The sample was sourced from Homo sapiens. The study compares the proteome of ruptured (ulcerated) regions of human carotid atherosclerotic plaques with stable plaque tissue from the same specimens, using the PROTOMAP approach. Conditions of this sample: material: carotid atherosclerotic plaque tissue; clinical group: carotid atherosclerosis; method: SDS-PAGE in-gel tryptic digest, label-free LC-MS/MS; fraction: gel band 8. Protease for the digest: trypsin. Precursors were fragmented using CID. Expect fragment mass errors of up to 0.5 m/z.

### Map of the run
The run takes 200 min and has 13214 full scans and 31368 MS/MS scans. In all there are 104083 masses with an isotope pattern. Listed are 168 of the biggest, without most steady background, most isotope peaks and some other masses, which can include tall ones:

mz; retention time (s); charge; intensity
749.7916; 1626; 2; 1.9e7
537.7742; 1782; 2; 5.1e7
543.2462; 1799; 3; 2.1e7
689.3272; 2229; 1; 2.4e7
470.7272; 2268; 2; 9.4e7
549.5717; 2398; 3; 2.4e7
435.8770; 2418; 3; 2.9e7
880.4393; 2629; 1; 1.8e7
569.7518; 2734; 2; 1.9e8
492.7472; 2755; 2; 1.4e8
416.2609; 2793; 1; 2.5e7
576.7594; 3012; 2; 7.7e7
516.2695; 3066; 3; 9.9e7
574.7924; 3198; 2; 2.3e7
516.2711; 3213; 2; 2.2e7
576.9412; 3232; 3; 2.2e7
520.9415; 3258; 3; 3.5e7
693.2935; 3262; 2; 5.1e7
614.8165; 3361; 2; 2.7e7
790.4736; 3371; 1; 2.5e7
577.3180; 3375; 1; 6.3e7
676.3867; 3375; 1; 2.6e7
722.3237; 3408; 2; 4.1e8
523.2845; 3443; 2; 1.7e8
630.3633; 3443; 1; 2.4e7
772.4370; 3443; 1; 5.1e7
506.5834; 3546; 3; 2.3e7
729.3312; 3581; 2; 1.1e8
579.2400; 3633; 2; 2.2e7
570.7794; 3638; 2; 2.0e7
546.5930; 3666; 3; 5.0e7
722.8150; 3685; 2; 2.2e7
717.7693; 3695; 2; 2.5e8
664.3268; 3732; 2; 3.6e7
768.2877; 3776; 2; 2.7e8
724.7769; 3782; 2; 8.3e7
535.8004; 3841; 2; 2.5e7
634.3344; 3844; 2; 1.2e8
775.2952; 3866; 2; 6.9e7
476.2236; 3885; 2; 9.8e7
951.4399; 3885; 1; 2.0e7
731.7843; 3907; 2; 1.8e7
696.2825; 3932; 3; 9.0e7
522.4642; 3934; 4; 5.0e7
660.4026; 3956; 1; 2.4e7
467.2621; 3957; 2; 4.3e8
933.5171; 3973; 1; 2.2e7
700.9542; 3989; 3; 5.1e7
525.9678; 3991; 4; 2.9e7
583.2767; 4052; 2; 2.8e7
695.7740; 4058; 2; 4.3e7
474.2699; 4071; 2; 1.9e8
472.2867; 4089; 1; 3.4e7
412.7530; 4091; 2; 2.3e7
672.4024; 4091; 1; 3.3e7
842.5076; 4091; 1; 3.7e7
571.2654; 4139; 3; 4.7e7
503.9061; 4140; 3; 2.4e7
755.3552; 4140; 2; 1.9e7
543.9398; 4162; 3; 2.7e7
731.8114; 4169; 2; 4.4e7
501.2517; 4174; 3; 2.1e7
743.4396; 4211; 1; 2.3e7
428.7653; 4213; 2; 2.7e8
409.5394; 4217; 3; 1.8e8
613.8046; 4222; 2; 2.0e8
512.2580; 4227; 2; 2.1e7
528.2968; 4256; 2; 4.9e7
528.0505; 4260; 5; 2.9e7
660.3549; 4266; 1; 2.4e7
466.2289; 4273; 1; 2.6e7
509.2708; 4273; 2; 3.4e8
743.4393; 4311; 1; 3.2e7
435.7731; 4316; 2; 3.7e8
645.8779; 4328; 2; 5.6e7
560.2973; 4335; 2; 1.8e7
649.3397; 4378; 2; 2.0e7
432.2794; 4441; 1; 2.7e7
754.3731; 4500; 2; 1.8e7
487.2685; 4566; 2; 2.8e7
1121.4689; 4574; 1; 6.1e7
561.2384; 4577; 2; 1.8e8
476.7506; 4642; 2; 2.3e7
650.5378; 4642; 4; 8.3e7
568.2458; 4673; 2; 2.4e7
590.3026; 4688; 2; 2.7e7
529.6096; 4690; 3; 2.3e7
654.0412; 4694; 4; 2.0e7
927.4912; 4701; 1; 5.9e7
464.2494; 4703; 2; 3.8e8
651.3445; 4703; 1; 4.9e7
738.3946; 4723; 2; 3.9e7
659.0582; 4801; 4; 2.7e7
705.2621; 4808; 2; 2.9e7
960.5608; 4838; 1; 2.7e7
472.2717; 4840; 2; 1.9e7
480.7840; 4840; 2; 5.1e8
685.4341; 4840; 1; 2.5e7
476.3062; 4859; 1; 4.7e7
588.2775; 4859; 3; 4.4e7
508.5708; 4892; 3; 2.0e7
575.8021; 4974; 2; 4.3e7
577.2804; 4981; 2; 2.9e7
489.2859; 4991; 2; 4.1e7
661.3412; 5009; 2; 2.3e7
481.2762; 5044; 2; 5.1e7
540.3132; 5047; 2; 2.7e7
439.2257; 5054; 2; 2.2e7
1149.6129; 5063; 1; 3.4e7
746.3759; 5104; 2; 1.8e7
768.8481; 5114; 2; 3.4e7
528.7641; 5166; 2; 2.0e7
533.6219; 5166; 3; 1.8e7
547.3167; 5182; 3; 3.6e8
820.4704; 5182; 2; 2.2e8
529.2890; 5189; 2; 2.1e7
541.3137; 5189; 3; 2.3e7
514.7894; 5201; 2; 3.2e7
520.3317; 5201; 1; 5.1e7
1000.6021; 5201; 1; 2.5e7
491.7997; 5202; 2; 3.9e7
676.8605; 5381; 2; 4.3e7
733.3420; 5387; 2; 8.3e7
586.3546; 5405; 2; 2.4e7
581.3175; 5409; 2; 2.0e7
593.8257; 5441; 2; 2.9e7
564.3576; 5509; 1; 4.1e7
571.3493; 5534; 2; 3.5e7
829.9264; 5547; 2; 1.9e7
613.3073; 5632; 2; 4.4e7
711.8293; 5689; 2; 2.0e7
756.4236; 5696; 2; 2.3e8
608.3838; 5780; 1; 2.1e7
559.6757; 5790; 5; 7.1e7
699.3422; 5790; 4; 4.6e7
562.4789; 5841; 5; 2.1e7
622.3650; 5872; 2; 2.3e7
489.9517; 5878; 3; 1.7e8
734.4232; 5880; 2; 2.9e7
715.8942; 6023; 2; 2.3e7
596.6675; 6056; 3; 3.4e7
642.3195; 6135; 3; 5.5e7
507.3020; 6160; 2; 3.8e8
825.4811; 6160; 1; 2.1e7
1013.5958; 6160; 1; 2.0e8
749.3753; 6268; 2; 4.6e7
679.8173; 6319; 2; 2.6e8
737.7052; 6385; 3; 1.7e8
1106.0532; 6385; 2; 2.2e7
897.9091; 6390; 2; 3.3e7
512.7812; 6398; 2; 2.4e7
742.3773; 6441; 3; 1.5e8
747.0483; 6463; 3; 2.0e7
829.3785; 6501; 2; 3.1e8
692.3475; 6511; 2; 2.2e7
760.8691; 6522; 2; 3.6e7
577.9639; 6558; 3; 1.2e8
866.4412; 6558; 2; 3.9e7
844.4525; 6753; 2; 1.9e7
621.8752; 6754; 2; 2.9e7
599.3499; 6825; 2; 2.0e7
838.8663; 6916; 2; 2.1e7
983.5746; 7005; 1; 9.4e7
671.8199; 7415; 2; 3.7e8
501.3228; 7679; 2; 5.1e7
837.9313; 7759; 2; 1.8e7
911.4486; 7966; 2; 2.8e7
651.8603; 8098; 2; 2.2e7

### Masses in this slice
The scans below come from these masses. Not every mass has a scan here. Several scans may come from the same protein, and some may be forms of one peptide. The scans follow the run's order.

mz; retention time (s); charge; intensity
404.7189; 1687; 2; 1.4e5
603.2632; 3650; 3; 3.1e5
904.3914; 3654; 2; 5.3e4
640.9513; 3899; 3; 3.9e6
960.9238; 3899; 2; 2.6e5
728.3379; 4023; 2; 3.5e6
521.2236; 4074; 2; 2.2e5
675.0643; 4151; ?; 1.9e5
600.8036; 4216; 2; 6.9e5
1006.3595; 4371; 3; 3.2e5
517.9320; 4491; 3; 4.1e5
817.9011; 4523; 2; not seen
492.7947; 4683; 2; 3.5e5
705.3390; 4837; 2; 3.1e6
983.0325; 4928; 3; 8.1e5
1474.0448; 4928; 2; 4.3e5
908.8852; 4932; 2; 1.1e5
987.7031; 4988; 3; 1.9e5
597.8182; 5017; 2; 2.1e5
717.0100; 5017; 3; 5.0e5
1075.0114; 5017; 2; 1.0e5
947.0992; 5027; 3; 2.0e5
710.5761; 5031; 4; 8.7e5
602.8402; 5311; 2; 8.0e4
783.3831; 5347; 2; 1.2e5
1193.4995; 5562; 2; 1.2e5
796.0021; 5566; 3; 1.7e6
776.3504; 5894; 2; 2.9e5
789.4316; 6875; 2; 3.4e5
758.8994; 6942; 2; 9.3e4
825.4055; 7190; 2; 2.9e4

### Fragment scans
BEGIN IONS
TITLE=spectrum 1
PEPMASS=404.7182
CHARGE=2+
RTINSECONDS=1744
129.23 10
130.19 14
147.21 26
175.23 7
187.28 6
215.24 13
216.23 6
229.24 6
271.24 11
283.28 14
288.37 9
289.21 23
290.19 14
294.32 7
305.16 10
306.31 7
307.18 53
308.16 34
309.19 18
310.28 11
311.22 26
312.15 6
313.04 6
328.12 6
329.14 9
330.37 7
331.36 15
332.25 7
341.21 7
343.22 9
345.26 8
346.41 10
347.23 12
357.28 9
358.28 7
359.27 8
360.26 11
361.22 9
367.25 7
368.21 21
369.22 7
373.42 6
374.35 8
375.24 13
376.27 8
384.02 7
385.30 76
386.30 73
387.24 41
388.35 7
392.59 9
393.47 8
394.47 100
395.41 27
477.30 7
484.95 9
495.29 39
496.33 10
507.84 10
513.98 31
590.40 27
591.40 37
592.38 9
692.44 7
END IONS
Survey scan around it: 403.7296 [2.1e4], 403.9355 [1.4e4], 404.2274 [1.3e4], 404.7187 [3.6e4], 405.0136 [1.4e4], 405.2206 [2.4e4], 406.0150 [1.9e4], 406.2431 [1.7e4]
Assignments: 147.21 = y1 +K | 307.18 = y2 +C[+57.0215] | 590.40 = y5 +GLL | 129.23 = y1-H2O | 130.19 = y1-NH3 | 289.21 = y2-H2O | 368.21 = b4-H2O | 394.47 = p-H2O(2+)
Sequence: QSGLLC[+57.0215]K as its M+3 isotope
Confidence: probable, 85%
Alternatives: QSLGLC[+57.0215]K as its M+3 isotope (outside chance, 5%)

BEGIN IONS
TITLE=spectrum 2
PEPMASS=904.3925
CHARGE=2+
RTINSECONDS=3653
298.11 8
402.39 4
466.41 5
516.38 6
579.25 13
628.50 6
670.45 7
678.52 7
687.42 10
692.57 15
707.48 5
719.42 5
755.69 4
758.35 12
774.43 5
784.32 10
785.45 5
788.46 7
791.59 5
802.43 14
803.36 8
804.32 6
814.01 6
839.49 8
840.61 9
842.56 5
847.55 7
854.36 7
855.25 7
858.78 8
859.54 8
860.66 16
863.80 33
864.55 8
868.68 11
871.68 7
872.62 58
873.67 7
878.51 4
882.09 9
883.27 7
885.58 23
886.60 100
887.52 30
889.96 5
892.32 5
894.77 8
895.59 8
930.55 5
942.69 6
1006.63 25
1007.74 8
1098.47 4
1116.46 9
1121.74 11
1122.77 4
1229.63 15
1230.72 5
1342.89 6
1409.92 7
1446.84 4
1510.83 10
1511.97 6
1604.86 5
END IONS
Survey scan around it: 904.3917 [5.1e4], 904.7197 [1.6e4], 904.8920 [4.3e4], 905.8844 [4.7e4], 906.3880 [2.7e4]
Assignments: 466.41 = y4 | 579.25 = y5 +L | 692.57 = y6 +I | 791.59 = y7 +V | 1006.63 = y10 +GGT | 1121.74 = y11 +N[+0.9840] | 1409.92 = y13 +C[+57.0215]Q | 1510.83 = y14 +T | 298.11 = b2 +C[+57.0215]H | 687.42 = b5 +TC[+57.0215]Q | 802.43 = b6 +N[+0.9840] | 1116.46 = b10 | 1229.63 = b11 +I | 1342.89 = b12 +L | 1604.86 = b14 +M[+15.9949]D | 670.45 = b5-NH3 | 784.32 = b6-H2O | 842.56 = b7-NH3 | 1098.47 = b10-H2O | 895.59 = p-H2O(2+) | 803.36 = b6 iso1 | 1007.74 = y10 iso1 | 1122.77 = y11 iso1 | 1230.72 = b11 iso1 | 1511.97 = y14 iso1
Sequence: C[+57.0215]HTC[+57.0215]QN[+0.9840]GGTVILM[+15.9949]DGK
Confidence: secure, 99%

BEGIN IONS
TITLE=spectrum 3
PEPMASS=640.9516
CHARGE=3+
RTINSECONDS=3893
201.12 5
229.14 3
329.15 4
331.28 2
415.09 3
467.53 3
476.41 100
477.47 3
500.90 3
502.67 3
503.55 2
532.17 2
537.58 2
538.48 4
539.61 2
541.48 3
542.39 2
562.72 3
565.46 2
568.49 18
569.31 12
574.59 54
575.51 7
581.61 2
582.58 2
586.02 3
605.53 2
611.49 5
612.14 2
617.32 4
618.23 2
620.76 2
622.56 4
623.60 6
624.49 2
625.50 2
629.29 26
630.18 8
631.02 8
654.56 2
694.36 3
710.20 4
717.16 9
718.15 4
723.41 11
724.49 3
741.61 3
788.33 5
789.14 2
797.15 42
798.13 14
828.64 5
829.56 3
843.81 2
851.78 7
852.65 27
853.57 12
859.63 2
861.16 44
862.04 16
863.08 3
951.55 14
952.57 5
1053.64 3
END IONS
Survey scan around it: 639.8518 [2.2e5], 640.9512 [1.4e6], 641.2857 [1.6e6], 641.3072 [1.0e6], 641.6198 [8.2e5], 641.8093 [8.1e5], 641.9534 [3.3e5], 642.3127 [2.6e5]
Assignments: 541.48 = y5 | 741.61 = y7 +SI | 828.64 = y8 +S | 500.90 = y10(2+) +TA | 565.46 = y11(2+) +E | 717.16 = y13(2+) +C[+71.0371]E | 797.15 = y14(2+) +C[+57.0215] | 861.16 = y15(2+) +Q | 574.59 = y15(3+) | 201.12 = b2 +AE | 329.15 = b3 +Q | 859.63 = b15(2+) | 723.41 = y7-H2O | 568.49 = y15-H2O(3+) | 829.56 = y8 iso1
Sequence: AEQC[+57.0215]C[+71.0371]EETASSISLHGK
Confidence: probable, 90%

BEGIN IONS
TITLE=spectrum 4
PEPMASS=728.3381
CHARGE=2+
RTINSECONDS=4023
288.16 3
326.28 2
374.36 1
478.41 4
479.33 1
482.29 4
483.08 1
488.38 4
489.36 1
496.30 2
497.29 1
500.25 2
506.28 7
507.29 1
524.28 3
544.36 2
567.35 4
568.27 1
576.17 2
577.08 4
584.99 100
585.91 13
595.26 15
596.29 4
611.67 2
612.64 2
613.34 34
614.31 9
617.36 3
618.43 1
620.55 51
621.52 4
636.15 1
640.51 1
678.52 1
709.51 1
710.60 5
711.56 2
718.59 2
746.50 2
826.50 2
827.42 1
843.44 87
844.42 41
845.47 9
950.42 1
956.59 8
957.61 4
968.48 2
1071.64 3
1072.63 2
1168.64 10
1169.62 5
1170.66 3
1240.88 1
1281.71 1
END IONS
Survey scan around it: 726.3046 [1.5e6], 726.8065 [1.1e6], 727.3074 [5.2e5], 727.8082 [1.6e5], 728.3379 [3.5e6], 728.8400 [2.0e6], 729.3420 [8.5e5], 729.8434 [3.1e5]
Assignments: 374.36 = y3 +QAR | 488.38 = y4 +N | 617.36 = y5 +E | 843.44 = y7 +PE | 956.59 = y8 +L | 1071.64 = y9 +D | 1168.64 = y10 +P | 584.99 = y10(2+) | 620.55 = y11(2+) +A | 288.16 = b3 +TDA | 500.25 = b5 +PD | 613.34 = b6 +L | 710.60 = b7 +P | 968.48 = b9 +EE | 482.29 = b5-H2O | 595.26 = b6-H2O | 489.36 = y4 iso1 | 596.29 = b6-H2O iso1 | 614.31 = b6 iso1 | 618.43 = y5 iso1 | 711.56 = b7 iso1 | 844.42 = y7 iso1 | 957.61 = y8 iso1 | 1072.63 = y9 iso1 | 1169.62 = y10 iso1
Sequence: TDAPDLPEENQAR
Confidence: secure, 99%

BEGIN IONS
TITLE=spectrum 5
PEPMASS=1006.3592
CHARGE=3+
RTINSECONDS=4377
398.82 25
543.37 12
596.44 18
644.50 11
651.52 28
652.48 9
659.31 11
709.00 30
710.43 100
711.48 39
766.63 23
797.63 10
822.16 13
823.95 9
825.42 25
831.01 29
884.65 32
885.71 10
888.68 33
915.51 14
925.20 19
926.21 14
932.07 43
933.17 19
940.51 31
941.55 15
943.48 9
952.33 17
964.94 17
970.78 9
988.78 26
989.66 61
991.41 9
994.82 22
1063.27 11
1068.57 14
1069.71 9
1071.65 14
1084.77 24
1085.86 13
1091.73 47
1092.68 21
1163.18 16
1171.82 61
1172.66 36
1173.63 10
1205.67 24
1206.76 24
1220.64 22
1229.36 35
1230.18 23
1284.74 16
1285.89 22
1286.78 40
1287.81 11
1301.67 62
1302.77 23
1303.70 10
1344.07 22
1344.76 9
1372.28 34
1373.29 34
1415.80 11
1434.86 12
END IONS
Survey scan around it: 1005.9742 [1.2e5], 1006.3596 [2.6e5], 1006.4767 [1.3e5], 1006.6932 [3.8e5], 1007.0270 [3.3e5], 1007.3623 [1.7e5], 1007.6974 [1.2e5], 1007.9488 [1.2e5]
Assignments: 398.82 = y6(2+) | 1301.67 = y10 | 651.52 = y10(2+) | 766.63 = y12(2+) +DD | 831.01 = y13(2+) +E | 888.68 = y14(2+) +D | 932.07 = y15(2+) +S | 1063.27 = y17(2+) +DF | 1091.73 = y18(2+) +G | 1171.82 = y19(2+) +C[+57.0215] | 1229.36 = y20(2+) +D | 1285.89 = y21(2+) +N | 1372.28 = y23(2+) +GD | 709.00 = y11(2+) or y17(3+) | 1302.77 = y10 iso1
Sequence: C[+57.0215]NGDNDC[+57.0215]GDFSDEDDC[+57.0215]ESEPR[+14.0157]PPC[+57.0215]R
Confidence: uncertain, 40%
Alternatives: C[+57.0215]NGDNDC[+57.0215]GDFSDEDDC[+57.0215]ESEPRPPC[+57.0215]R[+14.0157] (outside chance, 15%); C[+57.0215]NGDNDC[+57.0215]GDFSDEDDC[+57.0215]ESE[+14.0157]PRPPC[+57.0215]R (outside chance, 10%); C[+57.0215]NGDNDC[+57.0215]GDFSDEDDC[+57.0215]E[+14.0157]SEPRPPC[+57.0215]R (outside chance, 10%); anything else (outside chance, 25%)

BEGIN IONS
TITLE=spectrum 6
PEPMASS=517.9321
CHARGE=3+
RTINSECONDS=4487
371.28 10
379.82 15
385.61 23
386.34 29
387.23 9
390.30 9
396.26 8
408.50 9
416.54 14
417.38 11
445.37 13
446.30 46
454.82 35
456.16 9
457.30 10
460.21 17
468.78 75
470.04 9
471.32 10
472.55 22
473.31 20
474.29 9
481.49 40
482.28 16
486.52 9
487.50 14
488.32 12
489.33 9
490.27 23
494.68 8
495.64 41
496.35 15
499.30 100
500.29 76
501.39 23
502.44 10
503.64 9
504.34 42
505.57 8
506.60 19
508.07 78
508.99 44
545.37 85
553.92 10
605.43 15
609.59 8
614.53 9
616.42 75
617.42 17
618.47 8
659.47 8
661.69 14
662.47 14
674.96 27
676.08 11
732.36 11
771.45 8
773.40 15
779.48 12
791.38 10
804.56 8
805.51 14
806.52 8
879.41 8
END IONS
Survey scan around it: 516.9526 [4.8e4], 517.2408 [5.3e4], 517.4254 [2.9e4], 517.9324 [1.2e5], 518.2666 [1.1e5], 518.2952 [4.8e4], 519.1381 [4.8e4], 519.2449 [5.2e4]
Assignments: 446.30 = y4 | 545.37 = y5 +V | 616.42 = y6 +A | 779.48 = y7 +Y | 390.30 = y7(2+) | 499.30 = b4 | 773.40 = b6 +C[+57.0215]N | 468.78 = b7(2+) +Y | 504.34 = b8(2+) +A | 553.92 = b9(2+) +V | 674.96 = b11(2+) +EL | 609.59 = b10-H2O(2+) | 617.42 = y6 iso1
Sequence: KLE[+14.0157]NC[+57.0215]NYAVELGK
Confidence: favoured, 70%
Alternatives: KIE[+14.0157]NC[+57.0215]NYAVELGK (outside chance, 10%); anything else (outside chance, 20%)

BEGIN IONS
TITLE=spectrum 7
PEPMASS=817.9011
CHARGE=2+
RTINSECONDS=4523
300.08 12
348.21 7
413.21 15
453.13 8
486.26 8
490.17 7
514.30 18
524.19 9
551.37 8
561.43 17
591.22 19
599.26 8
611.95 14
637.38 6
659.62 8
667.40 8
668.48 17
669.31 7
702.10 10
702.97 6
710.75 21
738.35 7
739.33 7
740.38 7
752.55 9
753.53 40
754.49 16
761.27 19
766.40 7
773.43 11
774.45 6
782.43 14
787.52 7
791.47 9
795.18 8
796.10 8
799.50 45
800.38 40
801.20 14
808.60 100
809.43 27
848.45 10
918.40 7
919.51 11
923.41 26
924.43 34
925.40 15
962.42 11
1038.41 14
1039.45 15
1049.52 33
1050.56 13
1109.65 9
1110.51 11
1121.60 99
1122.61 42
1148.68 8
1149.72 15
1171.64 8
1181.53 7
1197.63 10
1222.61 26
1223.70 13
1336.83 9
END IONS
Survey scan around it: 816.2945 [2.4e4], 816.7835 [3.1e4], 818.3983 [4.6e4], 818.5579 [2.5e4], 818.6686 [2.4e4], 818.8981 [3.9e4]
Assignments: 490.17 = y4 | 591.22 = y5 +T | 761.27 = y7 +GL | 848.45 = y8 +S | 962.42 = y9 +N | 1049.52 = y10 +S | 1148.68 = y11 +V | 1336.83 = y13 +ST | 787.52 = b8 | 808.60 = p-H2O(2+) | 1050.56 = y10 iso1
Sequence: QGLSTVSNSGLTAEDR
Confidence: secure, 99%

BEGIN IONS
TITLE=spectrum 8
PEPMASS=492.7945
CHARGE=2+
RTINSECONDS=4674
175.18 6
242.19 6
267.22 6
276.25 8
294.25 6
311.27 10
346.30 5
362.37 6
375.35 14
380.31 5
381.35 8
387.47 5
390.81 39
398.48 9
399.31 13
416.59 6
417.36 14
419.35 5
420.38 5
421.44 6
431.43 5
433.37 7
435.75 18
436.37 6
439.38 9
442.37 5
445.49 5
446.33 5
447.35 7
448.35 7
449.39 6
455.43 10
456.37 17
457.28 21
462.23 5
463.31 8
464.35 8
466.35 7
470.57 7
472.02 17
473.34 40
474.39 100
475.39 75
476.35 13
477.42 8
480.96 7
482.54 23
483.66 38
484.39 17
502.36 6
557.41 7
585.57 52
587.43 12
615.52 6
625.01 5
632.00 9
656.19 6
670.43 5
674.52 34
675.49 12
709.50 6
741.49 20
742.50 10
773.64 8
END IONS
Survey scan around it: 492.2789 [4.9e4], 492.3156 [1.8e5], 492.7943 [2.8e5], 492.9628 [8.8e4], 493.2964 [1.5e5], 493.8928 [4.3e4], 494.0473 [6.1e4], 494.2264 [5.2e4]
Assignments: 175.18 = y1 +R | 276.25 = y2 +T | 375.35 = y3 +V | 474.39 = y4 +V | 587.43 = y5 +L | 674.52 = y6 +S | 773.64 = y7 +V | 311.27 = b3 +NPV | 709.50 = b7 | 456.37 = y4-H2O | 380.31 = b4-H2O | 381.35 = b4-NH3 | 483.66 = p-H2O(2+) | 675.49 = y6 iso1
Sequence: NPVSLVVTR
Confidence: secure, 99%

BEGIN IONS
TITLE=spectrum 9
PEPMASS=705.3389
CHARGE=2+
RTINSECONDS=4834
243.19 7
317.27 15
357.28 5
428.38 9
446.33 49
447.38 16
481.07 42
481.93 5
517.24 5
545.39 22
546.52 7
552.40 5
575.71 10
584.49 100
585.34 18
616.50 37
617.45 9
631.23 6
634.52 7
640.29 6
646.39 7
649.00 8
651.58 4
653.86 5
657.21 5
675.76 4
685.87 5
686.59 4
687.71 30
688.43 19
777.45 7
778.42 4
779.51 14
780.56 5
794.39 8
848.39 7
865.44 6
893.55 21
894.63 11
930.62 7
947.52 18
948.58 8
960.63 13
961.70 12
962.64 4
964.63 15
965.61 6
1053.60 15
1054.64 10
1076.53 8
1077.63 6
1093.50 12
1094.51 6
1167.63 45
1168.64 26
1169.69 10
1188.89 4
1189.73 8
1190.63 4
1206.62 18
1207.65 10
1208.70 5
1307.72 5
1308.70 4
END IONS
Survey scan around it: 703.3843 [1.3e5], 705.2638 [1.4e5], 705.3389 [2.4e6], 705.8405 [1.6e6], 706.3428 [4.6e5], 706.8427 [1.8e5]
Assignments: 317.27 = y3 +LGK | 446.33 = y4 +E | 545.39 = y5 +V | 616.50 = y6 +A | 779.51 = y7 +Y | 893.55 = y8 +N | 1053.60 = y9 +C[+57.0215] | 1167.63 = y10 +N | 584.49 = y10(2+) | 649.00 = y11(2+) +E | 243.19 = b2 +LE | 357.28 = b3 +N | 517.24 = b4 +C[+57.0215] | 631.23 = b5 +N | 794.39 = b6 +Y | 865.44 = b7 +A | 964.63 = b8 +V | 1093.50 = b9 +E | 1206.62 = b10 +L | 428.38 = y4-H2O | 777.45 = b6-NH3 | 848.39 = b7-NH3 | 947.52 = b8-NH3 | 1076.53 = b9-NH3 | 1189.73 = b10-NH3 | 447.38 = y4 iso1 | 546.52 = y5 iso1 | 617.45 = y6 iso1 | 778.42 = b6-NH3 iso1 | 780.56 = y7 iso1 | 894.63 = y8 iso1 | 948.58 = b8-NH3 iso1 | 965.61 = b8 iso1 | 1054.64 = y9 iso1 | 1077.63 = b9-NH3 iso1 | 1094.51 = b9 iso1 | 1168.64 = y10 iso1 | 1190.63 = b10-NH3 iso1 | 1207.65 = b10 iso1
Sequence: LENC[+57.0215]NYAVELGK
Confidence: favoured, 70%
Alternatives: IENC[+57.0215]NYAVELGK (outside chance, 30%)

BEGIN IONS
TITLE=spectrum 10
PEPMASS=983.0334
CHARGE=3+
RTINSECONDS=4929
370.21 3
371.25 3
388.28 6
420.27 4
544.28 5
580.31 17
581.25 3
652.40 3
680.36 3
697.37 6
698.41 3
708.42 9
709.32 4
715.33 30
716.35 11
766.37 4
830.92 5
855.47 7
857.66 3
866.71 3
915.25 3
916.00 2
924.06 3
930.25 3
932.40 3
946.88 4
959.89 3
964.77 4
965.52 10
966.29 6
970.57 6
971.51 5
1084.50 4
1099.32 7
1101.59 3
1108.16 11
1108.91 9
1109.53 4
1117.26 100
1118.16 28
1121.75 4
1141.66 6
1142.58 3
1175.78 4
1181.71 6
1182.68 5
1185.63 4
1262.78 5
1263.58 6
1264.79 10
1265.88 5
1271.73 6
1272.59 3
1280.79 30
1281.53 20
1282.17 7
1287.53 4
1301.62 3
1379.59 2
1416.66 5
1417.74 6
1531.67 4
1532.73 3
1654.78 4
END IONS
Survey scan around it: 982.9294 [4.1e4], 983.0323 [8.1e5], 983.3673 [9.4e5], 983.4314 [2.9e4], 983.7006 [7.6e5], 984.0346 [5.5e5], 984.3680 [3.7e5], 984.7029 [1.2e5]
Assignments: 420.27 = y4 | 580.31 = y5 +C[+57.0215] | 708.42 = y6 +Q | 855.47 = y7 +F | 970.57 = y8 +D | 1141.66 = y10 +GN | 1301.62 = y11 +C[+57.0215] | 830.92 = y14(2+) +EDD | 1117.26 = y19(2+) | 1181.71 = y20(2+) +E | 1280.79 = y22(2+) +PT | 388.28 = b3 +QC[+57.0215]V | 715.33 = b6 +PTE | 1101.59 = b9 +PC[+57.0215]E | 1287.53 = b11 +DA | 932.40 = b16(2+) | 1264.79 = b21(2+) | 1108.16 = y19-H2O(2+) | 370.21 = b3-H2O | 371.25 = b3-NH3 | 697.37 = b6-H2O | 581.25 = y5 iso1 | 709.32 = y6 iso1 | 716.35 = b6 iso1 | 971.51 = y8 iso1 | 1142.58 = y10 iso1
Sequence: QC[+57.0215]VPTEPC[+57.0215]EDAEDDC[+57.0215]GNDFQC[+57.0215]STGR
Confidence: secure, 99%

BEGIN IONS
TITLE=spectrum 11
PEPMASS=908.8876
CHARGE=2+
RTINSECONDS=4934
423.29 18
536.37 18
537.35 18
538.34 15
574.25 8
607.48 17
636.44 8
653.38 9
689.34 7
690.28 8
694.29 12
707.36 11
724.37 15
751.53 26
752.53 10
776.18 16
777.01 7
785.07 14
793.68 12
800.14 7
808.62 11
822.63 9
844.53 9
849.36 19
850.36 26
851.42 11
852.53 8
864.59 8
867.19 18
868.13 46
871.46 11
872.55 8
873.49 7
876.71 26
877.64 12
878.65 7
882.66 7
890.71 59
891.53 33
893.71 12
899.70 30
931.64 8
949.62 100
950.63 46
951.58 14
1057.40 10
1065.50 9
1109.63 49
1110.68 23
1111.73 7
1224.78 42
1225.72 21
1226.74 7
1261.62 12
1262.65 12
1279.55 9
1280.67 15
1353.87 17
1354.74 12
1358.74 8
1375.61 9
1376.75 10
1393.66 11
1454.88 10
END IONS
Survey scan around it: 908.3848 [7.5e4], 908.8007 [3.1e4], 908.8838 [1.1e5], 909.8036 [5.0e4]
Assignments: 423.29 = y3 +TFR | 536.37 = y4 +L | 607.48 = y5 +A | 694.29 = y6 +S | 751.53 = y7 +G | 949.62 = y9 +PT | 1109.63 = y10 +C[+57.0215] | 1224.78 = y11 +D | 1353.87 = y12 +E | 1454.88 = y13 +T | 785.07 = y14(2+) +N | 707.36 = b6 | 867.19 = b7 +C[+57.0215] | 1065.50 = b9 +PT | 1280.67 = b12 +GSA | 1393.66 = b13 +L | 931.64 = y9-H2O | 574.25 = b5-H2O | 689.34 = b6-H2O | 690.28 = b6-NH3 | 849.36 = b7-H2O | 850.36 = b7-NH3 | 1375.61 = b13-H2O | 1376.75 = b13-NH3 | 899.70 = p-H2O(2+) | 752.53 = y7 iso1 | 851.42 = b7-NH3 iso1 | 950.63 = y9 iso1 | 1110.68 = y10 iso1 | 1225.72 = y11 iso1 | 1354.74 = y12 iso1
Sequence: SC[+57.0215]NTEDC[+57.0215]PTGSALTFR as its M+1 isotope
Confidence: secure, 99%

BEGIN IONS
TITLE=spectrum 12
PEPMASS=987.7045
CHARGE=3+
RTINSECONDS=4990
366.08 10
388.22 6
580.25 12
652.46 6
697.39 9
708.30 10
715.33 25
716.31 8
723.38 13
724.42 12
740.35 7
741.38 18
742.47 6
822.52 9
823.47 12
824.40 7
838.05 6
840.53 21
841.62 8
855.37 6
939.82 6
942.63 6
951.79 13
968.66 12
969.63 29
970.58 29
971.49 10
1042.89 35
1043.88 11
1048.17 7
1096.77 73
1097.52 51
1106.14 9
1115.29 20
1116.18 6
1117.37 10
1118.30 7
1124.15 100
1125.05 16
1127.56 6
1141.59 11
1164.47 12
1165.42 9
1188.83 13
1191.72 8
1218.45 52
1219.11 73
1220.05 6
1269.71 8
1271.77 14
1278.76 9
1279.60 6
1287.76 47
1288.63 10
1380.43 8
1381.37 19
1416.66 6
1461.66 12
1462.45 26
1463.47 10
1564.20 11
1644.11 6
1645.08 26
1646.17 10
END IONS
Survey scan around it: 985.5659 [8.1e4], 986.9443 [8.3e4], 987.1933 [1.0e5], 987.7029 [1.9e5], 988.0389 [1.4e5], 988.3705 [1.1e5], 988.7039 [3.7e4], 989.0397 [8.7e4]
Assignments: 580.25 = y5 | 708.30 = y6 +Q | 855.37 = y7 +F | 970.58 = y8 +D | 1141.59 = y10 +GN | 838.05 = y14(2+) | 1124.15 = y19(2+) | 1188.83 = y20(2+) +E | 1287.76 = y22(2+) +PT | 388.22 = b3 +QC[+57.0215]V | 715.33 = b6 +PTE | 1416.66 = b12 | 1127.56 = b19(2+) | 1191.72 = b20(2+) +Q | 1271.77 = b21(2+) +C[+57.0215] | 1278.76 = y22-H2O(2+) | 697.39 = b6-H2O | 1269.71 = b11-H2O | 716.31 = b6 iso1 | 971.49 = y8 iso1
Sequence: QC[+57.0215]VPTEPC[+57.0215]EDAEDDC[+71.0371]GNDFQC[+57.0215]STGR
Confidence: outside chance, 35%
Alternatives: anything else (favoured, 65%)

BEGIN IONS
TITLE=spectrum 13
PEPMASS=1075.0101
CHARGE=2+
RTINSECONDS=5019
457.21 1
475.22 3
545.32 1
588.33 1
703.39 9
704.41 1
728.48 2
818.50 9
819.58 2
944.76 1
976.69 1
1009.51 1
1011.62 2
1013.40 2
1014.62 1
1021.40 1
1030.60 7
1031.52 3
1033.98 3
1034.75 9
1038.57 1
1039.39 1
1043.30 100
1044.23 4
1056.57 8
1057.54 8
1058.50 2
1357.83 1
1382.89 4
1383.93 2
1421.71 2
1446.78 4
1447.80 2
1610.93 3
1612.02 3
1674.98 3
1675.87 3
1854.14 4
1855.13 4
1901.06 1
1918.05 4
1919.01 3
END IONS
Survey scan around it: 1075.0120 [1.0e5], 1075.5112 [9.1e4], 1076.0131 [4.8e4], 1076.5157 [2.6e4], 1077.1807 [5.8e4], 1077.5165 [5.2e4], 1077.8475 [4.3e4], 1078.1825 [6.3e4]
Assignments: 475.22 = y4 | 703.39 = y6 +LD | 818.50 = y7 +D | 728.48 = b6 | 1446.78 = b13 | 1674.98 = b15 +LD | 1918.05 = b17 +QD | 1030.60 = y10-NH3 | 704.41 = y6 iso1 | 819.58 = y7 iso1 | 1031.52 = y10-NH3 iso1 | 1447.80 = b13 iso1 | 1675.87 = b15 iso1 | 1919.01 = b17 iso1
Sequence: VREITENLM[+15.9949]ATGDLDQDGR
Confidence: probable, 90%

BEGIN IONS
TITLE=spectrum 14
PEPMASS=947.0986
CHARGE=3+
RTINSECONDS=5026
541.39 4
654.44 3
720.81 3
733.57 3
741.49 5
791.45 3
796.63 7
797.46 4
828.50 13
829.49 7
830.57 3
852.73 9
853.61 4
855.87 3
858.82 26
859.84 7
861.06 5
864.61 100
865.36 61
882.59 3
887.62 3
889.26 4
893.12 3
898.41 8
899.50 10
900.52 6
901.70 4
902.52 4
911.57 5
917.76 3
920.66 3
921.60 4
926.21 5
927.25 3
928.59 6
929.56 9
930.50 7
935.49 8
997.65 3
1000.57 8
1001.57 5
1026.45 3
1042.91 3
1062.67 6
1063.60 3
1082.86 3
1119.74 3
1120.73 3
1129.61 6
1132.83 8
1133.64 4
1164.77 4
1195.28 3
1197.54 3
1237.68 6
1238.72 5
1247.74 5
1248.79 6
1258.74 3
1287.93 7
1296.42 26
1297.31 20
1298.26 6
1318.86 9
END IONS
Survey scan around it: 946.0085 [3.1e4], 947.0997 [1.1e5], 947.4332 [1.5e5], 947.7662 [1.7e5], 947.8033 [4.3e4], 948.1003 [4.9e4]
Relative to scan 3, the neutral mass is about 918.44 Da heavier. Recurring here: that scan's y5, y7 and y8. Moved by the same mass, divided by the ion's charge: scan 3's b15(2+) to 1318.86 (b23(2+) here).
Assignments: 541.39 = y5 | 654.44 = y6 +I | 741.49 = y7 +S | 828.50 = y8 +S | 899.50 = y9 +A | 1000.57 = y10 +T | 1129.61 = y11 +E | 1258.74 = y12 +E | 1296.42 = y23(2+) | 864.61 = y23(3+) | 1318.86 = b23(2+) | 852.73 = y15-NH3(2+) | 858.82 = y23-H2O(3+) or y23-NH3(3+) | 829.49 = y8 iso1 | 900.52 = y9 iso1 | 1001.57 = y10 iso1
Sequence: FTPTETNKAEQC[+71.0371]C[+57.0215]EETASSISLHGK
Confidence: probable, 85%
Alternatives: anything else (outside chance, 15%)

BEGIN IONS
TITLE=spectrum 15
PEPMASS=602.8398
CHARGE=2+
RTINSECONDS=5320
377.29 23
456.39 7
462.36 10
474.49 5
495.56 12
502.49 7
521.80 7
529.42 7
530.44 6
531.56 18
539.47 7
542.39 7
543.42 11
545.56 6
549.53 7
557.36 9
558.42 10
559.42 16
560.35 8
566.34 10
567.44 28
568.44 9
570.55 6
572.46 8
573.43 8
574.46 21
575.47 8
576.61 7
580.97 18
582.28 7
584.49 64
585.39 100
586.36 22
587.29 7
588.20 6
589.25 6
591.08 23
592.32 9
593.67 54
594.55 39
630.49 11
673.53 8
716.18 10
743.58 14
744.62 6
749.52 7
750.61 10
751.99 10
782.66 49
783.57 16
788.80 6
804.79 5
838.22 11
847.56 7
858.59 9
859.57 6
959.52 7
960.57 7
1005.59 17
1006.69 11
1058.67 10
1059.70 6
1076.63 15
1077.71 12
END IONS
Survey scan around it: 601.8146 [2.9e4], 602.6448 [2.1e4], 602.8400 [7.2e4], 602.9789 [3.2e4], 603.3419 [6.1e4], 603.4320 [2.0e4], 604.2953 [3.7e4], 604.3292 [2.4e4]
Assignments: 456.39 = y4 | 630.49 = y5 +C[+71.0371] | 743.58 = y6 +I | 858.59 = y7 +D | 1005.59 = y8 +F | 1076.63 = y9 +A | 462.36 = b4 | 749.52 = b6 +IC[+71.0371] | 959.52 = b8 +PL | 1058.67 = b9 +V | 557.36 = b5-H2O | 558.42 = b5-NH3 | 593.67 = p-H2O(2+) | 744.62 = y6 iso1 | 859.57 = y7 iso1 | 1006.69 = y8 iso1 | 1077.71 = y9 iso1
Sequence: KAFDIC[+71.0371]PLVK
Confidence: probable, 90%

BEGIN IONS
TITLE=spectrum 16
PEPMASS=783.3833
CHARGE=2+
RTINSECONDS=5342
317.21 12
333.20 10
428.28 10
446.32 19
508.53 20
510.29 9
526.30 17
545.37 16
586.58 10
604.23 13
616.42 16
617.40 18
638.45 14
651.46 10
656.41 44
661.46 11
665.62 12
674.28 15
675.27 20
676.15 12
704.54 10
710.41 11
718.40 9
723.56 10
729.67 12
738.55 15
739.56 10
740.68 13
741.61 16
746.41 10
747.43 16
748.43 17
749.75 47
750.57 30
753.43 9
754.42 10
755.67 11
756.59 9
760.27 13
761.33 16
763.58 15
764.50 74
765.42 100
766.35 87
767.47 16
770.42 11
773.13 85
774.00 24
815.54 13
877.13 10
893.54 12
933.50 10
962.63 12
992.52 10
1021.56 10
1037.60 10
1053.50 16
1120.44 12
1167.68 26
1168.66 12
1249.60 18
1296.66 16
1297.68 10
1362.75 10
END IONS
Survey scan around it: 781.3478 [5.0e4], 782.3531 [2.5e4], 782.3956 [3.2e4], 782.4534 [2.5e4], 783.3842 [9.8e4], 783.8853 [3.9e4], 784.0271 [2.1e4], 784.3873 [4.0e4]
Assignments: 317.21 = y3 +LGK | 446.32 = y4 +E | 545.37 = y5 +V | 616.42 = y6 +A | 893.54 = y8 +NY | 1053.50 = y9 +C[+57.0215] | 1167.68 = y10 +N | 1296.66 = y11 +E | 1021.56 = b8 | 1120.44 = b9 +V | 1249.60 = b10 +E | 1362.75 = b11 +L | 428.28 = y4-H2O | 656.41 = b5-NH3 | 770.42 = b6-NH3 | 933.50 = b7-NH3 | 1168.66 = y10 iso1 | 1297.68 = y11 iso1
Sequence: [+27.9949]-KLENC[+57.0215]NYAVELGK
Confidence: favoured, 70%
Alternatives: [+27.9949]-KIENC[+57.0215]NYAVELGK (outside chance, 10%); K[+27.9949]IENC[+57.0215]NYAVELGK (outside chance, 5%)

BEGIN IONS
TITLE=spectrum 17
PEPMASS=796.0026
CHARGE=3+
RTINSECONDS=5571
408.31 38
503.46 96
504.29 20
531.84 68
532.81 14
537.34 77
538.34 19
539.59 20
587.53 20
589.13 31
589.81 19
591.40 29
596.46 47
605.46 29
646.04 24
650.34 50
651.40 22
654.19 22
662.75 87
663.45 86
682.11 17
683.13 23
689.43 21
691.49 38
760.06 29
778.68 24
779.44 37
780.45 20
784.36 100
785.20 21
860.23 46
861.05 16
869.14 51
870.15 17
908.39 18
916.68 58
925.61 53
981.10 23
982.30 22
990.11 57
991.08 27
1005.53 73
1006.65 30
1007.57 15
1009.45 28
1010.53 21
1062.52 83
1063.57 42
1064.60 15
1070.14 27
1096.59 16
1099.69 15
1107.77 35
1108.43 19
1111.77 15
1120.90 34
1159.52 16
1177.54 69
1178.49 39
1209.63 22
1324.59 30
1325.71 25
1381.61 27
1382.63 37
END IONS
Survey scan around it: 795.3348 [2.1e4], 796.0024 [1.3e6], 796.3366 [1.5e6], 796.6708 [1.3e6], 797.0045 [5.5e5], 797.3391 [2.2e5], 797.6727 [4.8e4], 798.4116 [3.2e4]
Assignments: 408.31 = y3 +C[+57.0215]TK | 537.34 = y4 +E | 650.34 = y5 +I | 779.44 = y6 +E | 908.39 = y7 +E | 1005.53 = y8 +P | 503.46 = y8(2+) | 1062.52 = y9 +G | 531.84 = y9(2+) | 1177.54 = y10 +D | 589.13 = y10(2+) | 646.04 = y11(2+) +L | 689.43 = y12(2+) +S | 1107.77 = y19(2+) | 1009.45 = b9 | 1096.59 = b10 +S | 1209.63 = b11 +L | 605.46 = b11(2+) | 1324.59 = b12 +D | 662.75 = b12(2+) | 1381.61 = b13 +G | 691.49 = b13(2+) | 869.14 = b16(2+) +PEE | 990.11 = b18(2+) +IE | 1070.14 = b19(2+) +C[+57.0215] | 1120.90 = b20(2+) +T | 1159.52 = y10-H2O | 596.46 = b11-H2O(2+) | 981.10 = b18-H2O(2+) | 925.61 = y16(2+) or b17(2+) | 538.34 = y4 iso1 | 651.40 = y5 iso1 | 780.45 = y6 iso1 | 1006.65 = y8 iso1 | 1010.53 = b9 iso1 | 1063.57 = y9 iso1 | 1178.49 = y10 iso1 | 1325.71 = b12 iso1
Sequence: ATFGC[+57.0215]HDGYSLDGPEEIEC[+57.0215]TK
Confidence: secure, 99%

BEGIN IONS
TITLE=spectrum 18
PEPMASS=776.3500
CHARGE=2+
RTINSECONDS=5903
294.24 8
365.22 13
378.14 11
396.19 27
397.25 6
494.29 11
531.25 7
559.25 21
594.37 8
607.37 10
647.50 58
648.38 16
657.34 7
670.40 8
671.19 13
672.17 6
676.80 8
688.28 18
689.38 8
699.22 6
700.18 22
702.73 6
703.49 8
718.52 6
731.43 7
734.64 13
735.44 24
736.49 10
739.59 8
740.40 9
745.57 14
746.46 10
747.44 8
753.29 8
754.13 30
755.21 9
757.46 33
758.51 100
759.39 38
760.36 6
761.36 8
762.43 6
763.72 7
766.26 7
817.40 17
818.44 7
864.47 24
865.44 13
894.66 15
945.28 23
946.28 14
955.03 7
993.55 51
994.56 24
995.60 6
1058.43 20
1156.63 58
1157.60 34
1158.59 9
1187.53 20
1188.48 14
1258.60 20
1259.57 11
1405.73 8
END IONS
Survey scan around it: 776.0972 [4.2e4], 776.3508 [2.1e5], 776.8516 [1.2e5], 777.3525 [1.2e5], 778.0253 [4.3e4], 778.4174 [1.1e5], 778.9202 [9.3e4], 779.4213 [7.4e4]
Assignments: 294.24 = y2 +FK | 365.22 = y3 +A | 494.29 = y4 +E | 607.37 = y5 +I | 735.44 = y6 +Q | 864.47 = y7 +E | 993.55 = y8 +E | 1156.63 = y9 +Y | 647.50 = y10(2+) +H | 396.19 = b3 +[+27.9949]-TEH | 559.25 = b4 +Y | 688.28 = b5 +E | 817.40 = b6 +E | 945.28 = b7 +Q | 1058.43 = b8 +I | 1187.53 = b9 +E | 594.37 = b9(2+) | 1258.60 = b10 +A | 718.52 = y6-NH3 | 378.14 = b3-H2O | 670.40 = b5-H2O | 531.25 = a4 | 397.25 = b3 iso1 | 689.38 = b5 iso1 | 736.49 = y6 iso1 | 818.44 = b6 iso1 | 865.44 = y7 iso1 | 946.28 = b7 iso1 | 994.56 = y8 iso1 | 1157.60 = y9 iso1 | 1188.48 = b9 iso1 | 1259.57 = b10 iso1
Sequence: [+27.9949]-TEHYEEQIEAFK
Confidence: favoured, 75%
Alternatives: T[+27.9949]EHYEEQIEAFK (outside chance, 10%); anything else (outside chance, 15%)

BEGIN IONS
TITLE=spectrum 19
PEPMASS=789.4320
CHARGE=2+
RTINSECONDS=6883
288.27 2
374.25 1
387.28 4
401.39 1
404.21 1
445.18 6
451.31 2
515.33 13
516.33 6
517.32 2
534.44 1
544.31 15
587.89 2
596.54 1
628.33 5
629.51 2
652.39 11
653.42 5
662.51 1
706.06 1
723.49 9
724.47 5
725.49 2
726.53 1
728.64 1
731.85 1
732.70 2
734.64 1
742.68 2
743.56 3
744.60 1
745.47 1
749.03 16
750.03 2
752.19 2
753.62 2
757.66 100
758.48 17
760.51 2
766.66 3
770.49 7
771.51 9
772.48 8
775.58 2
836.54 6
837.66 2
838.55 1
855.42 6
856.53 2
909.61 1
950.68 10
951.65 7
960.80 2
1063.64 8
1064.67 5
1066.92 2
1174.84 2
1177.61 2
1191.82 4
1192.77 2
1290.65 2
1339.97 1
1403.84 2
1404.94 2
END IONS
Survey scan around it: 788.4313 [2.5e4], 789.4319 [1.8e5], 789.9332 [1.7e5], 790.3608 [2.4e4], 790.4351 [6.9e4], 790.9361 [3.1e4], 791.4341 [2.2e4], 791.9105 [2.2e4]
Assignments: 652.39 = y5 | 723.49 = y6 +A | 836.54 = y7 +L | 950.68 = y8 +N | 1191.82 = y10 +QL | 387.28 = b3 +[+27.9949]-NLM | 628.33 = b5 +QL | 855.42 = b7 +NL | 1403.84 = b12 | 515.33 = y4 or b4 | 1063.64 = y9 or b9 | 629.51 = b5 iso1 | 653.42 = y5 iso1 | 837.66 = y7 iso1 | 856.53 = b7 iso1 | 951.65 = y8 iso1 | 1192.77 = y10 iso1 | 1404.94 = b12 iso1
Sequence: [+27.9949]-NLMQLNLAHNILR
Confidence: favoured, 75%
Alternatives: anything else (outside chance, 25%)

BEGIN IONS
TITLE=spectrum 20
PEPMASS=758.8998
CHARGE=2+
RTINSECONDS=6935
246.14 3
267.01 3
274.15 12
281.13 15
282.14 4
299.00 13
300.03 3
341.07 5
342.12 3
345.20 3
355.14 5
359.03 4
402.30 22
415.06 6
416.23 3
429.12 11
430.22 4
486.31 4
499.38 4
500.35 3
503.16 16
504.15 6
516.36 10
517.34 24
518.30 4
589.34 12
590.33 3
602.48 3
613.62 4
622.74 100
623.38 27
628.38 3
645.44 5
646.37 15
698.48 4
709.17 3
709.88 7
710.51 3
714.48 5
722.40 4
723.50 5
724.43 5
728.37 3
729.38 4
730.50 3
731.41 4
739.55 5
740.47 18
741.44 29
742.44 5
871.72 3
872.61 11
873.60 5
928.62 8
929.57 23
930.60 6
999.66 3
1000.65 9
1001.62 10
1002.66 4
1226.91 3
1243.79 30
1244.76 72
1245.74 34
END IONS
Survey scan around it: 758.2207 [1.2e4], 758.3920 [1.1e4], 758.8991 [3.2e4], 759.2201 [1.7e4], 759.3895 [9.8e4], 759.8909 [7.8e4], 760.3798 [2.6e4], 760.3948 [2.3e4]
Assignments: 345.20 = y3 +AVR | 402.30 = y4 +G | 516.36 = y5 +N | 645.44 = y6 +E | 871.72 = y8 +IL | 928.62 = y9 +G | 999.66 = y10 +A | 1243.79 = y12 +PF | 622.74 = y12(2+) | 274.15 = b2 +VC[+71.0371] | 518.30 = b4 +PF | 589.34 = b5 +A | 646.37 = b6 +G | 872.61 = b8 +IL | 1001.62 = b9 +E | 499.38 = y5-NH3 | 740.47 = y7-H2O | 246.14 = a2 | 731.41 = a7 | 741.44 = b7-H2O or y7-NH3 | 590.33 = b5 iso1 | 873.60 = b8 iso1 | 1002.66 = b9 iso1
Sequence: VC[+71.0371]PFAGILENGAVR
Confidence: favoured, 75%
Alternatives: anything else (outside chance, 25%)

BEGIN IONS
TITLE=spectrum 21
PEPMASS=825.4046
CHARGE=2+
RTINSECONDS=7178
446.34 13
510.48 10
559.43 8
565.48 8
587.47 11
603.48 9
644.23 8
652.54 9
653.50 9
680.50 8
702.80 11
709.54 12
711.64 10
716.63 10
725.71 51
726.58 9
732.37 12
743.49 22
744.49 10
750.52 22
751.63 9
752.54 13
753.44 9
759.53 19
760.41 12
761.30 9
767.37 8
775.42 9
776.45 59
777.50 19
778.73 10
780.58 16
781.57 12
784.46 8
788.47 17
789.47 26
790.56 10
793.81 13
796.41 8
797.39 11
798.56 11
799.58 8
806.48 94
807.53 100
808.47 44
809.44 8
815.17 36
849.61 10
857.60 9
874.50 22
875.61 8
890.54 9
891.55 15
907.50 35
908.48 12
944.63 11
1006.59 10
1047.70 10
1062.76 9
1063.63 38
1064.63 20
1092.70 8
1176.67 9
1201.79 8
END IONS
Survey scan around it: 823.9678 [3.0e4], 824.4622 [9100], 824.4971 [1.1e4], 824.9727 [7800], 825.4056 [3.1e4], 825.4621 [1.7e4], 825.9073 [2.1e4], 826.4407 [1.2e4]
Assignments: 776.45 = y6 | 907.50 = y7 +M | 1006.59 = y8 +V | 1063.63 = y9 +G | 1176.67 = y10 +I | 709.54 = y12(2+) +LQ | 587.47 = b5 | 743.49 = b7 +GV | 874.50 = b8 +M | 446.34 = a4 | 559.43 = a5 | 744.49 = b7 iso1 | 777.50 = y6 iso1 | 875.61 = b8 iso1 | 908.48 = y7 iso1 | 1064.63 = y9 iso1
Sequence: TMLQIGVMPM[+15.9949]LN[+0.9840]ER
Confidence: probable, 85%
Alternatives: anything else (outside chance, 15%)

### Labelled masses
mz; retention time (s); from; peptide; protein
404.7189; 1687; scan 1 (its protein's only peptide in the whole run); QSGLLC[+57.0215]K as its M+3 isotope; TUT7 (rests on one peptide)
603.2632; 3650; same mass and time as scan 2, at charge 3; C[+57.0215]HTC[+57.0215]QN[+0.9840]GGTVILM[+15.9949]DGK; C9
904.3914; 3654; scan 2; C[+57.0215]HTC[+57.0215]QN[+0.9840]GGTVILM[+15.9949]DGK; C9
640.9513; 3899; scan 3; AEQC[+57.0215]C[+71.0371]EETASSISLHGK; C9
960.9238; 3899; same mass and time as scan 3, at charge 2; AEQC[+57.0215]C[+71.0371]EETASSISLHGK; C9
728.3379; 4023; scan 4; TDAPDLPEENQAR; C5
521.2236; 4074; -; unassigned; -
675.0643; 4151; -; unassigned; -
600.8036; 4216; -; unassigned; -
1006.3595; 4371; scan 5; C[+57.0215]NGDNDC[+57.0215]GDFSDEDDC[+57.0215]ESEPR[+14.0157]PPC[+57.0215]R (only a guess); C9, if the peptide is right
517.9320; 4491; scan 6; KLE[+14.0157]NC[+57.0215]NYAVELGK (I or L uncertain); LCP1 (or a close relative)
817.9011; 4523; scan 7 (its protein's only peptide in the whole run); QGLSTVSNSGLTAEDR; GAL3ST4 (rests on one peptide)
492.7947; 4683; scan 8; NPVSLVVTR; ADAMTS4
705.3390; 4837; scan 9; LENC[+57.0215]NYAVELGK (I or L uncertain); LCP1 (or a close relative)
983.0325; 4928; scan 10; QC[+57.0215]VPTEPC[+57.0215]EDAEDDC[+57.0215]GNDFQC[+57.0215]STGR; C9
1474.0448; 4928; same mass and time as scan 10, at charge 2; QC[+57.0215]VPTEPC[+57.0215]EDAEDDC[+57.0215]GNDFQC[+57.0215]STGR; C9
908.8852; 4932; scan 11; SC[+57.0215]NTEDC[+57.0215]PTGSALTFR as its M+1 isotope; ADAMTS4
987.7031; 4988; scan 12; QC[+57.0215]VPTEPC[+57.0215]EDAEDDC[+71.0371]GNDFQC[+57.0215]STGR (only a guess); C9, if the peptide is right
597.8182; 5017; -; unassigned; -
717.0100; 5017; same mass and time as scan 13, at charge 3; VREITENLM[+15.9949]ATGDLDQDGR; LCP1
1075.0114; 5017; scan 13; VREITENLM[+15.9949]ATGDLDQDGR; LCP1
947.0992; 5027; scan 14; FTPTETNKAEQC[+71.0371]C[+57.0215]EETASSISLHGK; C9
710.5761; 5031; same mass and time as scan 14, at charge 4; FTPTETNKAEQC[+71.0371]C[+57.0215]EETASSISLHGK; C9
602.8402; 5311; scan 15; KAFDIC[+71.0371]PLVK; C5
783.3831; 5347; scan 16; [+27.9949]-KLENC[+57.0215]NYAVELGK (site uncertain); LCP1 (or a close relative)
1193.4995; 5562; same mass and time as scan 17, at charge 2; ATFGC[+57.0215]HDGYSLDGPEEIEC[+57.0215]TK; APOH
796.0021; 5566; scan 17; ATFGC[+57.0215]HDGYSLDGPEEIEC[+57.0215]TK; APOH
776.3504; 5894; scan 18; [+27.9949]-TEHYEEQIEAFK (site uncertain); C9
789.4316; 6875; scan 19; [+27.9949]-NLMQLNLAHNILR (uncertain); PRELP, if the peptide is right
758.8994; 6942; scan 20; VC[+71.0371]PFAGILENGAVR (uncertain); APOH, if the peptide is right
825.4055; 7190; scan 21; TMLQIGVMPM[+15.9949]LN[+0.9840]ER; PLTP

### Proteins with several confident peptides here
- Scans 2, 3, 10, 14 and 18: 5 peptides of Complement component C9 (C9, P02748). These scans cover residues 87-111, 214-225, 243-267 and 510-525 of its 559 residues. Scans 5 and 12 may belong here too.
- Scans 4 and 15: 2 peptides of Complement C5 (C5, P01031). These scans cover residues 437-449 and 1154-1163 of its 1676 residues.
- Scans 6, 9, 13 and 16: 3 peptides of Plastin-2 (LCP1, P13796). These scans cover residues 50-68 and 456-468 of its 627 residues. 2 of the peptides could also come from a close relative.
- Scans 8 and 11: 2 peptides of A disintegrin and metalloproteinase with thrombospondin motifs 4 (ADAMTS4, O75173). These scans cover residues 260-268 and 568-583 of its 837 residues.